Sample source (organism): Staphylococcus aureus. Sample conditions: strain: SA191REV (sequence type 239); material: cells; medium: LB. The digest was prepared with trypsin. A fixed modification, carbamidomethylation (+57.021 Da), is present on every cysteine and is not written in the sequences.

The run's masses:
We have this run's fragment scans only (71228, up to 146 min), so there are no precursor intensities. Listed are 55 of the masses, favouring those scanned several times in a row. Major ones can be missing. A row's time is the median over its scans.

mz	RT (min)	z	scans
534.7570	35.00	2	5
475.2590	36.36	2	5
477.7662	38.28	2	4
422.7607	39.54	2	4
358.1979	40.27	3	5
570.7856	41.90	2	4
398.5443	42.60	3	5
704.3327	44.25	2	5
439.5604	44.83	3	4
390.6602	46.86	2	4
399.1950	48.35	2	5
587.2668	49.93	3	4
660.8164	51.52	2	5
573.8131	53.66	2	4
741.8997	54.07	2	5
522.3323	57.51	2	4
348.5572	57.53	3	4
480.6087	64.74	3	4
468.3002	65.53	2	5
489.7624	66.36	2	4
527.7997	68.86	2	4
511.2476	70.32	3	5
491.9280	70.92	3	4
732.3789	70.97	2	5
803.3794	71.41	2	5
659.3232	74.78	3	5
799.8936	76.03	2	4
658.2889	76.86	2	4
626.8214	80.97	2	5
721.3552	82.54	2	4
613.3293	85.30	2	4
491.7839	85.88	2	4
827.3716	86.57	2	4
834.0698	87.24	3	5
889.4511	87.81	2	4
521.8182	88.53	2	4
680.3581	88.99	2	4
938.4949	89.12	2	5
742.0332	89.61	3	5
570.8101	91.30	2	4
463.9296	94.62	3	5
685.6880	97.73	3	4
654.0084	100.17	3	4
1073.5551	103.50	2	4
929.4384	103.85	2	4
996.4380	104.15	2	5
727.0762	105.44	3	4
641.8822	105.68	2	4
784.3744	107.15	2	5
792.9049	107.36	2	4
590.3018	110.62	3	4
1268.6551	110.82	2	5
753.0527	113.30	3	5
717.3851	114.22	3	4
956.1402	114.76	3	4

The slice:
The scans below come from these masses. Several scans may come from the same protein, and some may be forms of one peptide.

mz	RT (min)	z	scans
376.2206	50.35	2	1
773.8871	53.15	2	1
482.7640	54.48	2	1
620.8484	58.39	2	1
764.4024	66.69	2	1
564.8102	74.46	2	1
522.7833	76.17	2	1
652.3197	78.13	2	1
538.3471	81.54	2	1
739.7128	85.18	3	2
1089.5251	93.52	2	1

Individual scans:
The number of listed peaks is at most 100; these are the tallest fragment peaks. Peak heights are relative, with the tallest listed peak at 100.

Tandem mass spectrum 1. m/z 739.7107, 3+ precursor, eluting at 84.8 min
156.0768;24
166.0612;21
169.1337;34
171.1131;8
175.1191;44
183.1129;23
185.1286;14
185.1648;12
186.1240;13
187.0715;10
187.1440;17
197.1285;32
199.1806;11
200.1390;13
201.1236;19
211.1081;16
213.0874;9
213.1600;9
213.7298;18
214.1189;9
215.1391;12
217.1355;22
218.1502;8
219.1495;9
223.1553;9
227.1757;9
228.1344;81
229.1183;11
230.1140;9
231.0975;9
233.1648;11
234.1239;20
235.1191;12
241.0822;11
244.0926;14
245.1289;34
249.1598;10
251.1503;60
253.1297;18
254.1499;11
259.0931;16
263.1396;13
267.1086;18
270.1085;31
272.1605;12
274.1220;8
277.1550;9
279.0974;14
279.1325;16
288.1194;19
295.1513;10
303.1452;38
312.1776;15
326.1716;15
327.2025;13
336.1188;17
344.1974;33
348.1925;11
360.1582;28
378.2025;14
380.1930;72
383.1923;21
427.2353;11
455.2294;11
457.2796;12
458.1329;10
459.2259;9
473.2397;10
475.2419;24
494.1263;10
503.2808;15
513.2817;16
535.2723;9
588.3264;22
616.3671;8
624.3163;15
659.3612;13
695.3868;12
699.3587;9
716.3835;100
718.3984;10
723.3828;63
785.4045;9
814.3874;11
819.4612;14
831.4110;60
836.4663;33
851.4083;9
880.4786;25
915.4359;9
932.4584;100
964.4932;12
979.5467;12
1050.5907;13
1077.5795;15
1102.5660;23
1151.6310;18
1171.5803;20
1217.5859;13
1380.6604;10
Top hit: IHEPFVIYDGITN(deam)GALYHR selected as M+1
Confidence in the match: strong
Protein: Putative competence-damage inducible protein (cinA, A0AB74Q1G9)
Assigned peaks: y1 = 175.1191, y2 = 312.1776, y3 = 475.2419, y4 = 588.3264, y5 = 659.3612, y6 = 716.3835, y7 = 831.4110, y8 = 932.4584, y10 = 1102.5660, y11 = 1217.5859, y12 = 1380.6604, b2 = 251.1503, b3 = 380.1930, b5 = 624.3163, b6 = 723.3828, b7 = 836.4663, b10 = 1171.5803, y2-17 = 295.1513, y6-17 = 699.3587, y7-17 = 814.3874, y8-17 = 915.4359, a2 = 223.1553, a6 = 695.3868, internal-N(deam)GA = 244.0926, internal-GIT-18 = 254.1499, internal-GIT = 272.1605, internal-YDG = 336.1188, internal-PFV = 344.1974, internal-ALY = 348.1925, internal-PFVI = 457.2796, internal-EPFV = 473.2397

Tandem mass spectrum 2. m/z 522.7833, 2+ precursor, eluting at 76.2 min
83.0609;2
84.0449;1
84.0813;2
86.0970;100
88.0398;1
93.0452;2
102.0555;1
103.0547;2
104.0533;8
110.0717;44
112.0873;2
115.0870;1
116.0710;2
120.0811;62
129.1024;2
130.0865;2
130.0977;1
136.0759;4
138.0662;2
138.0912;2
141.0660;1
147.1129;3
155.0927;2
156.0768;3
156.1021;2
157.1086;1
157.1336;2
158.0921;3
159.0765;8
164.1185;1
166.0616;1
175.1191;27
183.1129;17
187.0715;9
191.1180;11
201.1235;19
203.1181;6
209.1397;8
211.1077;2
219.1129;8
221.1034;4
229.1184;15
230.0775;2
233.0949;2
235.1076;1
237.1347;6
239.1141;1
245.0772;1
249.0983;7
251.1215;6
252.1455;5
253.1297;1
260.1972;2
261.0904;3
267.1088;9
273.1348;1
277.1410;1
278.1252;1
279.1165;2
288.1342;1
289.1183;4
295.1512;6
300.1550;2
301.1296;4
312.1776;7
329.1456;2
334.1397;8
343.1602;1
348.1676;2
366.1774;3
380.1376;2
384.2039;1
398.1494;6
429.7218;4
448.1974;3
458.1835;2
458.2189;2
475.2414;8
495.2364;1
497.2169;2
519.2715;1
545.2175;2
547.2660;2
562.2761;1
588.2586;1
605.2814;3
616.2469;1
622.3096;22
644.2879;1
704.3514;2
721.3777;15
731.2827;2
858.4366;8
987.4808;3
Top hit: EVDLNDVLK
Confidence in the match: strong
Protein: Putative competence-damage inducible protein (cinA, A0AB74Q1G9)
Assigned peaks: y1 = 147.1129, y2 = 260.1972, b2 = 229.1184, y1-18 = 129.1024, y1-17 = 130.0865, b2-18 = 211.1077, a1 = 102.0555, a2 = 201.1235, internal-NDV = 329.1456, internal-DLN = 343.1602, imm(E-18) = 84.0449, imm(K-17) = 84.0813, imm(L/I) = 86.0970, imm(D) = 88.0398
Probable co-eluting peptide: IDAFMEHVFYHR, 3+, precursor 522.25. Ions: y1 = 175.1191, b3 = 300.1550, y2 = 312.1776, y3 = 475.2414, y4 = 622.3096, y5 = 721.3777, y6 = 858.4366, y7 = 987.4808

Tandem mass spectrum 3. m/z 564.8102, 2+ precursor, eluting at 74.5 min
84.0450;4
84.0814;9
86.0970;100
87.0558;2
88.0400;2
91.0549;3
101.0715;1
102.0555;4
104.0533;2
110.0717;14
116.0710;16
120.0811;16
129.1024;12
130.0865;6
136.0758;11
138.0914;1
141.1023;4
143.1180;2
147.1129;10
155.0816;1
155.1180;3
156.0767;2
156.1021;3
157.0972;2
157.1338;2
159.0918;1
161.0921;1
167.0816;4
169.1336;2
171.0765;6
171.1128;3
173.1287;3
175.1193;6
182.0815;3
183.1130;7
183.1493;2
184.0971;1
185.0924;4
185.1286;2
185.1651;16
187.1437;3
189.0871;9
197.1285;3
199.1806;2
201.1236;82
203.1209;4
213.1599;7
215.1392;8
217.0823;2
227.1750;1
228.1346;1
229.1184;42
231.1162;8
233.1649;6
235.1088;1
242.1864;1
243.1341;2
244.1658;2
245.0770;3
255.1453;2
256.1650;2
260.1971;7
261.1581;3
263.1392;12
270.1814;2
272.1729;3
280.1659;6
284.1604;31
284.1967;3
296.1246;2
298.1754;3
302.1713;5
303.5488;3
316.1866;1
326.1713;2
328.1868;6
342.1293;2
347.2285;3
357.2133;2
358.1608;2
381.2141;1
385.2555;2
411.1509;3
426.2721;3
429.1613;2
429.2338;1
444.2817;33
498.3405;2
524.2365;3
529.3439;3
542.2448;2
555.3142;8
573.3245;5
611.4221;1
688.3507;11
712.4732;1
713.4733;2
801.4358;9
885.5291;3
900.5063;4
Top hit: DLVIDEPSLK
Confidence in the match: very strong
Protein: Putative competence-damage inducible protein (cinA, A0AB74Q1G9)
Assigned peaks: y1 = 147.1129, y2 = 260.1971, y3 = 347.2285, y4 = 444.2817, y5 = 573.3245, y6 = 688.3507, y7 = 801.4358, y8 = 900.5063, b2 = 229.1184, b3 = 328.1868, y1-18 = 129.1024, y1-17 = 130.0865, y2-18 = 242.1864, y4-18 = 426.2721, y5-18 = 555.3142, a1 = 88.0400, a2 = 201.1236, internal-PS-28 = 157.0972, internal-PS-18 = 167.0816, internal-PS = 185.0924, internal-LV-28 = 185.1651, internal-LV = 213.1599, internal-DE-28 = 217.0823, internal-DE = 245.0770, internal-PSL-18 = 280.1659, internal-PSL = 298.1754, internal-DEP = 342.1293, internal-IDE = 358.1608, internal-DEPS = 429.1613, imm(E-18) = 84.0450, imm(K-17) = 84.0814, imm(L/I) = 86.0970, imm(E) = 102.0555

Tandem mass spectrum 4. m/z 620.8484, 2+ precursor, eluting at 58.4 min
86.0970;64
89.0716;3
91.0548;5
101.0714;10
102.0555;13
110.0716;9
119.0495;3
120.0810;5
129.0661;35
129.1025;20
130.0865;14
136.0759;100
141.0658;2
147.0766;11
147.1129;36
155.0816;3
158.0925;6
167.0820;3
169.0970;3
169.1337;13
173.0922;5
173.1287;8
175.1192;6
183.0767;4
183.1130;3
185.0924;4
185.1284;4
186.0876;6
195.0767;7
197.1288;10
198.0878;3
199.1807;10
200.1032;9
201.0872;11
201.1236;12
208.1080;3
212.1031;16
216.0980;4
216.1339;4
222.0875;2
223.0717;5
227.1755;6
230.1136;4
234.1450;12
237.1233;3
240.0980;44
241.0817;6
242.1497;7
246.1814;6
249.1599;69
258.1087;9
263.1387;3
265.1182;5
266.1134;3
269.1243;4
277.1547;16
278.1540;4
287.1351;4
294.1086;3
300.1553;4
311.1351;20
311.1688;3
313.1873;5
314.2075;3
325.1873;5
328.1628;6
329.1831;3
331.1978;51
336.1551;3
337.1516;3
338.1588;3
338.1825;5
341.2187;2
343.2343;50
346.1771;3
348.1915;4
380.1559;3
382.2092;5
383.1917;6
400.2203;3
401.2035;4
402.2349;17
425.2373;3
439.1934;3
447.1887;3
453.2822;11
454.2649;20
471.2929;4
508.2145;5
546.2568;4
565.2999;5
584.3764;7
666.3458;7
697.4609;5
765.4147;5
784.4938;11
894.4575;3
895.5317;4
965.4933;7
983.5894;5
Top hit: EQAQSLIQPVK
Confidence in the match: very strong
Protein: Putative competence-damage inducible protein (cinA, A0AB74Q1G9)
Assigned peaks: y1 = 147.1129, y2 = 246.1814, y3 = 343.2343, y4 = 471.2929, y5 = 584.3764, y6 = 697.4609, y7 = 784.4938, y9 = 983.5894, b2 = 258.1087, y1-18 = 129.1025, y1-17 = 130.0865, y4-18 = 453.2822, y4-17 = 454.2649, y8-17 = 895.5317, b2-18 = 240.0980, b2-17 = 241.0817, b3-18 = 311.1351, b4-18 = 439.1934, a1 = 102.0555, a2 = 230.1136, internal-AQS-18 = 269.1243, internal-AQS = 287.1351, internal-QSL-18 = 311.1688, internal-SLI = 314.2075, internal-QPV = 325.1873, internal-QAQ = 328.1628, internal-QSL = 329.1831, internal-AQSL = 400.2203, imm(L/I) = 86.0970, imm(Q) = 101.0714

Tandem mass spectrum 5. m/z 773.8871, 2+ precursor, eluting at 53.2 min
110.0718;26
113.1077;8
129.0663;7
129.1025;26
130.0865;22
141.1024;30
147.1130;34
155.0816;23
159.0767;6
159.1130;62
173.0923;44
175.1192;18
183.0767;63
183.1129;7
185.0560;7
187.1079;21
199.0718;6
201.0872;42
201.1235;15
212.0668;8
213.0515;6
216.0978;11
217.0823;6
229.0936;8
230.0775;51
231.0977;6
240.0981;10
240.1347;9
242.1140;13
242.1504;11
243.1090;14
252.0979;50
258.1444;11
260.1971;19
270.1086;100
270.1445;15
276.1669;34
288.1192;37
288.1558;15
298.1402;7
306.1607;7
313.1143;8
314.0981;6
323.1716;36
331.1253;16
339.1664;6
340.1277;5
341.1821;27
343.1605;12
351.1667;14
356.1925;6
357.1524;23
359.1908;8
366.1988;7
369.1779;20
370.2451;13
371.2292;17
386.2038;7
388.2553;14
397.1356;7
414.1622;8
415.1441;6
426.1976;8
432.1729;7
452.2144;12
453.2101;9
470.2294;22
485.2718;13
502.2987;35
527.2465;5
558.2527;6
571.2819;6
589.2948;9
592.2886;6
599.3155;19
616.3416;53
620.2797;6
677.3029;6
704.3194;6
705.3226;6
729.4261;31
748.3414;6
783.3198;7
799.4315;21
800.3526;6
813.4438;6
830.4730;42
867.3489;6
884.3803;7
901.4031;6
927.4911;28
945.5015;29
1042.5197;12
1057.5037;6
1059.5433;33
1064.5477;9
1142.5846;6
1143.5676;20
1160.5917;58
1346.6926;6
Top hit: EASVTNDTLNNQIK
Confidence in the match: very strong
Protein: D-aminoacyl-tRNA deacylase (dtd, P0A028)
Assigned peaks: y1 = 147.1130, y2 = 260.1971, y3 = 388.2553, y4 = 502.2987, y5 = 616.3416, y6 = 729.4261, y7 = 830.4730, y8 = 945.5015, y9 = 1059.5433, y10 = 1160.5917, y12 = 1346.6926, b2 = 201.0872, b3 = 288.1192, y1-18 = 129.1025, y1-17 = 130.0865, y3-18 = 370.2451, y3-17 = 371.2292, y4-17 = 485.2718, y5-17 = 599.3155, y7-17 = 813.4438, y8-18 = 927.4911, y9-17 = 1042.5197, y10-18 = 1142.5846, y10-17 = 1143.5676, b2-18 = 183.0767, b3-18 = 270.1086, b4-18 = 369.1779, b5-18 = 470.2294, a2 = 173.0923, internal-AS = 159.0767, internal-SV-28 = 159.1130, internal-VT-18 = 183.1129, internal-SV = 187.1079, internal-DT-18 = 199.0718, internal-VT = 201.1235, internal-TN = 216.0978, internal-DT = 217.0823, internal-NN = 229.0936, internal-ND = 230.0775, internal-ASV-18 = 240.1347, internal-QI = 242.1504, internal-NQ = 243.1090, internal-ASV = 258.1444, internal-SVT-18 = 270.1445, internal-SVT = 288.1558, internal-TND-18 = 313.1143, internal-TND = 331.1253, internal-NQI = 356.1925, internal-NNQ = 357.1524, internal-ASVT = 359.1908, internal-TNDT = 432.1729

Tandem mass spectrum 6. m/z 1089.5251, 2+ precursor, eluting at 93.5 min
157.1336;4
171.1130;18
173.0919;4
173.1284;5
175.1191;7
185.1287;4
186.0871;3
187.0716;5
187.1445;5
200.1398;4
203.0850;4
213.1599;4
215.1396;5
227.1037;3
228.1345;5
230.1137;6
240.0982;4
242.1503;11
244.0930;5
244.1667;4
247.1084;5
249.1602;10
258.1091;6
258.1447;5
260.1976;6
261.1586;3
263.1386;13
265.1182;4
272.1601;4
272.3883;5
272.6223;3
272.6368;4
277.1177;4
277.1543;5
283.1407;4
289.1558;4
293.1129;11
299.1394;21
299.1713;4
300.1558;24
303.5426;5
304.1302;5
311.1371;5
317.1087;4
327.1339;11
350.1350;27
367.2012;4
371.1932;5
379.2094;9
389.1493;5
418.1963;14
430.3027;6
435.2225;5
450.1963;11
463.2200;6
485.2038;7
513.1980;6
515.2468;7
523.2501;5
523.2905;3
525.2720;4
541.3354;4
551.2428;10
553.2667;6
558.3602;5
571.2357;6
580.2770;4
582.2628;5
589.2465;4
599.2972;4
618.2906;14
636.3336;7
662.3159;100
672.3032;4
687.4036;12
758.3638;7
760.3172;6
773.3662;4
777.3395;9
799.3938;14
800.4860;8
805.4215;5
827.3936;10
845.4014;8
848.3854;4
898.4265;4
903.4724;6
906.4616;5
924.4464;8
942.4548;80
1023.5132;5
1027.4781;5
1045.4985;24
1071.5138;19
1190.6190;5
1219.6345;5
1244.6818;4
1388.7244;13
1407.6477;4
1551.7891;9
Top hit: IGEYYYGSDDTLIEQAVIK selected as M+1
Confidence in the match: strong
Protein: Putative competence-damage inducible protein (cinA, A0AB74Q1G9)
Assigned peaks: y2 = 260.1976, y4 = 430.3027, y5 = 558.3602, y6 = 687.4036, y7 = 800.4860, y11 = 1244.6818, y13 = 1388.7244, y14 = 1551.7891, b2 = 171.1130, b3 = 300.1558, b4 = 463.2200, y5-17 = 541.3354, a3 = 272.1601, a4 = 435.2225

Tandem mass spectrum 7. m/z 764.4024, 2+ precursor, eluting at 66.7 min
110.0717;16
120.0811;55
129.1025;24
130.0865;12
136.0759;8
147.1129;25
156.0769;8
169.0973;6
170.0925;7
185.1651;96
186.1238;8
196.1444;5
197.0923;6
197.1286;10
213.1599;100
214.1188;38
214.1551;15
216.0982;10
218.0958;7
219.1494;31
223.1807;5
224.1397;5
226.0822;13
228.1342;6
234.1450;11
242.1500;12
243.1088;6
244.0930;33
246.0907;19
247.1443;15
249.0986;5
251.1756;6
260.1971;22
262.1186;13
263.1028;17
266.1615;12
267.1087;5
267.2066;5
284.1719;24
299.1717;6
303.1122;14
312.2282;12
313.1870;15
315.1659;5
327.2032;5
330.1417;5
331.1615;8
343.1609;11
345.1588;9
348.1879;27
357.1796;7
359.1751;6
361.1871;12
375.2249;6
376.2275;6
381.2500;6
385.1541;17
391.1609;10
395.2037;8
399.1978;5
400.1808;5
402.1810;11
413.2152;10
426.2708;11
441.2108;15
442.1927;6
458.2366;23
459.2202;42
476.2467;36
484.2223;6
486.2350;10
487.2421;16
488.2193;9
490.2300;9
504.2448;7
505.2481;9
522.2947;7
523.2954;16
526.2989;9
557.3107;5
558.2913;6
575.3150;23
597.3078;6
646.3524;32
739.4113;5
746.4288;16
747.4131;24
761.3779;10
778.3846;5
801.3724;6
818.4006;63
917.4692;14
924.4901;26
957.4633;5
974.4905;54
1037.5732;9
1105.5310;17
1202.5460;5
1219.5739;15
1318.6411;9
Top hit: VFNEIGQNVLEHK selected as M+1
Confidence in the match: very strong
Protein: Putative competence-damage inducible protein (cinA, A0AB74Q1G9)
Assigned peaks: y1 = 147.1129, y2 = 284.1719, y3 = 413.2152, y4 = 526.2989, y6 = 739.4113, y8 = 924.4901, y9 = 1037.5732, b2 = 247.1443, b3 = 361.1871, b4 = 490.2300, y1-18 = 129.1025, y1-17 = 130.0865, y2-18 = 266.1615, y3-18 = 395.2037, a2 = 219.1494, imm(H) = 110.0717, imm(F) = 120.0811

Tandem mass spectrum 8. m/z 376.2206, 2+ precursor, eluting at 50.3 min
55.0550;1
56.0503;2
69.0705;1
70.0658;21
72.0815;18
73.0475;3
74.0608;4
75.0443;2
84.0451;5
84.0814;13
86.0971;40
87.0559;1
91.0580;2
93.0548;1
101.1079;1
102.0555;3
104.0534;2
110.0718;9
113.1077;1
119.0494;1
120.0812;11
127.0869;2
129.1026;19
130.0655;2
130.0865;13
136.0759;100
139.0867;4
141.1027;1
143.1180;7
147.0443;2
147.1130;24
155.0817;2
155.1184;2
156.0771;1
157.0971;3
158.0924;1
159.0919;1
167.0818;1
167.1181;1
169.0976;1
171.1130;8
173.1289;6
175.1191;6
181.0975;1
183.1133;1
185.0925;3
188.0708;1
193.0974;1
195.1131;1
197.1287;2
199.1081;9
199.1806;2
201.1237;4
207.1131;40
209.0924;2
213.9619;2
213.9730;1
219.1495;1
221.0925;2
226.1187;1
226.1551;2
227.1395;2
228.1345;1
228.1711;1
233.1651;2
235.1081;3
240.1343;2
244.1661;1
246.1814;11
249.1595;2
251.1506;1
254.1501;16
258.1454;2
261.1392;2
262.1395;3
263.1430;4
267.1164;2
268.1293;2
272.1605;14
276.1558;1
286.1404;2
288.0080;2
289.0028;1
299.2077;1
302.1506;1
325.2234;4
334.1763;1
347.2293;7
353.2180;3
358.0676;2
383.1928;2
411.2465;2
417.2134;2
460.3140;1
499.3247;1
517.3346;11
Top hit: AYGLTVK
Confidence in the match: very strong
Protein: D-aminoacyl-tRNA deacylase (dtd, P0A028)
Assigned peaks: y1 = 147.1130, y2 = 246.1814, y3 = 347.2293, y4 = 460.3140, y5 = 517.3346, b2 = 235.1081, y1-18 = 129.1026, y1-17 = 130.0865, y2-18 = 228.1711, y5-18 = 499.3247, a2 = 207.1131, internal-GL-28 = 143.1180, internal-GL = 171.1130, internal-TV-28 = 173.1289, internal-TV-18 = 183.1133, internal-YG-28 = 193.0974, internal-TV = 201.1237, internal-YG = 221.0925, internal-GLT-18 = 254.1501, internal-GLT = 272.1605, internal-YGL = 334.1763, imm(V) = 72.0815, imm(T) = 74.0608, imm(K-17) = 84.0814, imm(L/I) = 86.0971, imm(K) = 101.1079, imm(Y) = 136.0759

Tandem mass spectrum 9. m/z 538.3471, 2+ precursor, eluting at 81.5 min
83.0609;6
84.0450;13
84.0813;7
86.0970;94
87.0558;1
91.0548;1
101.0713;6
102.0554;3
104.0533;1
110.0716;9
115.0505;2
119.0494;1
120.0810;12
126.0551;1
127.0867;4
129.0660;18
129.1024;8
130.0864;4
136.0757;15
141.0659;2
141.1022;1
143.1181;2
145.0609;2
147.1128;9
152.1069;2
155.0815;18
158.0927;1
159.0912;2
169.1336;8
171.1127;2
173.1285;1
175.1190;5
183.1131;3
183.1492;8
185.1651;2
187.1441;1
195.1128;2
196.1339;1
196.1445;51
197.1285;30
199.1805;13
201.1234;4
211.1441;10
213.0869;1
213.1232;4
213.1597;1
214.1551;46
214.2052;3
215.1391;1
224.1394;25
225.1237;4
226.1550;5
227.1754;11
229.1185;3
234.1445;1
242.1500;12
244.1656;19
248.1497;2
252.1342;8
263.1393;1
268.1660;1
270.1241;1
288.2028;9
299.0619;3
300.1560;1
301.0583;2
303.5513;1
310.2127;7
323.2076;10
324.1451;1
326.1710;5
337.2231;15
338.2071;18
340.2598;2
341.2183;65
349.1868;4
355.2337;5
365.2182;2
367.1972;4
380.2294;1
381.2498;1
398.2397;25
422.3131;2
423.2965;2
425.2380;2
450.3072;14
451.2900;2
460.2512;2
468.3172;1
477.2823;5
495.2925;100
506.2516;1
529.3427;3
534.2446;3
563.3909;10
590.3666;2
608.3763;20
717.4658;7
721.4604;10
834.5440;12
Top hit: QIILLPGPPK
Confidence in the match: very strong
Protein: Putative competence-damage inducible protein (cinA, A0AB74Q1G9)
Assigned peaks: y1 = 147.1128, y2 = 244.1656, y3 = 341.2183, y4 = 398.2397, y5 = 495.2925, y5(2+) = 248.1497, y6 = 608.3763, y7 = 721.4604, y8 = 834.5440, b2 = 242.1500, b3 = 355.2337, b4 = 468.3172, y1-18 = 129.1024, y1-17 = 130.0864, y2-18 = 226.1550, y3-18 = 323.2076, y4-18 = 380.2294, b2-18 = 224.1394, b2-17 = 225.1237, b3-18 = 337.2231, b3-17 = 338.2071, b4-18 = 450.3072, b4-17 = 451.2900, b5-18 = 563.3909, b7-18 = 717.4658, a1 = 101.0713, a2 = 214.1551, parent-18(2+) = 529.3427, internal-PG-28 = 127.0867, internal-PG = 155.0815, internal-LP-28 = 183.1492, internal-PP = 195.1128, internal-II-28 = 199.1805, internal-LP = 211.1441, internal-II = 227.1754, internal-PGP = 252.1342, internal-LPG = 268.1660, internal-IIL = 340.2598, internal-PGPP = 349.1868, internal-LPGP = 365.2182, internal-LLPG = 381.2498, imm(Q-17) = 84.0450, imm(K-17) = 84.0813, imm(L/I) = 86.0970

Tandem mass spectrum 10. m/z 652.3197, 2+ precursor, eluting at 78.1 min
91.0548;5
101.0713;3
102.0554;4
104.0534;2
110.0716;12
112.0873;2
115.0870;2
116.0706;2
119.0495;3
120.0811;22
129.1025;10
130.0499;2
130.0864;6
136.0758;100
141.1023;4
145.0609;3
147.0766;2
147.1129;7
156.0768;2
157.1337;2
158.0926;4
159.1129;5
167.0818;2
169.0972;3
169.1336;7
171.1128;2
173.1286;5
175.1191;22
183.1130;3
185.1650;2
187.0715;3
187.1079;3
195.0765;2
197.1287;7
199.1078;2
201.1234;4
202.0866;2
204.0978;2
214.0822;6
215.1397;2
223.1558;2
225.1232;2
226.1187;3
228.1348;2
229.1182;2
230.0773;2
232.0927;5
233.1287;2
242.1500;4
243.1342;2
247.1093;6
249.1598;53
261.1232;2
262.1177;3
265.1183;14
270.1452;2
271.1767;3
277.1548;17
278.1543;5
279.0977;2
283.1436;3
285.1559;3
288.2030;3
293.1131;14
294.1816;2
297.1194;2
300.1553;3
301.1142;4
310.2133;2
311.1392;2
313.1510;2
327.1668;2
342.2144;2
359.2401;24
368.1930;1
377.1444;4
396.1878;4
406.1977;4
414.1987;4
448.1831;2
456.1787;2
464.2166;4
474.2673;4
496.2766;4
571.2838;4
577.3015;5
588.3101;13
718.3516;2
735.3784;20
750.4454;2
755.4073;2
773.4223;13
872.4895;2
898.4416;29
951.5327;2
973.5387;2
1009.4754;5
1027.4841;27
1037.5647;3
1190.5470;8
Top hit: IYEYFNDALR
Confidence in the match: very strong
Protein: D-aminoacyl-tRNA deacylase (dtd, P0A028)
Assigned peaks: y1 = 175.1191, y2 = 288.2030, y3 = 359.2401, y4 = 474.2673, y5 = 588.3101, y6 = 735.3784, y6(2+) = 368.1930, y7 = 898.4416, y8 = 1027.4841, y9 = 1190.5470, b2 = 277.1548, b3 = 406.1977, y1-17 = 158.0926, y2-17 = 271.1767, y3-17 = 342.2144, y5-17 = 571.2838, y6-17 = 718.3516, y8-18 = 1009.4754, a2 = 249.1598, internal-DA = 187.0715, internal-ND = 230.0773, internal-FN = 262.1177, internal-YE-28 = 265.1183, internal-YF-28 = 283.1436, internal-YE = 293.1131, internal-DAL = 300.1553, internal-NDA = 301.1142, internal-YF = 311.1392, internal-FND = 377.1444, internal-NDAL = 414.1987, internal-FNDA = 448.1831, internal-YEY = 456.1787, imm(E) = 102.0554, imm(R-17) = 112.0873, imm(F) = 120.0811, imm(Y) = 136.0758

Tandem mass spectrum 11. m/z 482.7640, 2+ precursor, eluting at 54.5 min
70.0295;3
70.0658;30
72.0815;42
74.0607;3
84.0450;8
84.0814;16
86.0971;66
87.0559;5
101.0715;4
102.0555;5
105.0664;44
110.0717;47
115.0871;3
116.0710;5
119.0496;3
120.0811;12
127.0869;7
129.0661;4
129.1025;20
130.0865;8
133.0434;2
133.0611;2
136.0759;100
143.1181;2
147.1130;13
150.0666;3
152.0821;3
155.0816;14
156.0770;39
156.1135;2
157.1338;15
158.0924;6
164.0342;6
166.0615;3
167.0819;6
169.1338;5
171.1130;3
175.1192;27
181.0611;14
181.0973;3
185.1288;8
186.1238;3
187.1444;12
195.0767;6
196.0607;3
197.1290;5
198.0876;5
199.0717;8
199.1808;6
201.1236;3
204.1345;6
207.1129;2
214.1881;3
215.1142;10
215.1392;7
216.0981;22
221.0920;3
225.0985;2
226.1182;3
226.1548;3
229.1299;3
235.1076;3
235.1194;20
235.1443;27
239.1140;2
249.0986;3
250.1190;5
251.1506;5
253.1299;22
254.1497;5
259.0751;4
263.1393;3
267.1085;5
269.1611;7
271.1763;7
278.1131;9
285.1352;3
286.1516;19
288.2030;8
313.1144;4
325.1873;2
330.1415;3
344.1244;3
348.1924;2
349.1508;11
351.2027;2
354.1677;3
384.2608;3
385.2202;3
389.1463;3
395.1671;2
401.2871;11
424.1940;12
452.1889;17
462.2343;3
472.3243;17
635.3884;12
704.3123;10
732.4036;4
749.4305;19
Top hit: SQNYALIR
Confidence in the match: very strong
Protein: Putative competence-damage inducible protein (cinA, A0AB74Q1G9)
Assigned peaks: y1 = 175.1192, y2 = 288.2030, y3 = 401.2871, y4 = 472.3243, y5 = 635.3884, y6 = 749.4305, b2 = 216.0981, b3 = 330.1415, y1-17 = 158.0924, y2-17 = 271.1763, y3-17 = 384.2608, y6-17 = 732.4036, b2-18 = 198.0876, b2-17 = 199.0717, b3-17 = 313.1144, internal-YAL = 348.1924, internal-NYA = 349.1508, internal-NYAL = 462.2343, imm(Q-17) = 84.0450, imm(L/I) = 86.0971, imm(N) = 87.0559, imm(Q) = 101.0715, imm(Y) = 136.0759

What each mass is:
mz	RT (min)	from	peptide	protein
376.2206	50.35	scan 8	AYGLTVK	dtd
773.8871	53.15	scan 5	EASVTNDTLNNQIK	dtd
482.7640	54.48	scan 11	SQNYALIR	cinA
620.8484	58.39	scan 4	EQAQSLIQPVK	cinA
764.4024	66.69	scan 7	VFNEIGQNVLEHK selected as M+1	cinA
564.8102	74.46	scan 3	DLVIDEPSLK	cinA
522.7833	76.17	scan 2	EVDLNDVLK	cinA
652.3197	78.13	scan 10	IYEYFNDALR	dtd
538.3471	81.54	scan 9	QIILLPGPPK	cinA
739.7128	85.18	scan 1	IHEPFVIYDGITN(deam)GALYHR selected as M+1	cinA
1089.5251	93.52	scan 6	IGEYYYGSDDTLIEQAVIK selected as M+1	cinA

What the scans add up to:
- Scans 1, 2, 3, 4, 6, 7, 9 and 11: 8 peptides of Putative competence-damage inducible protein (cinA, A0AB74Q1G9). These scans cover residues 28-40, 88-97, 145-154, 227-237, 244-262, 264-282, 285-293 and 367-374 of its 383 residues.
- Scans 5, 8 and 10: 3 peptides of D-aminoacyl-tRNA deacylase (dtd, P0A028). These scans cover residues 10-23 and 104-120 of its 150 residues.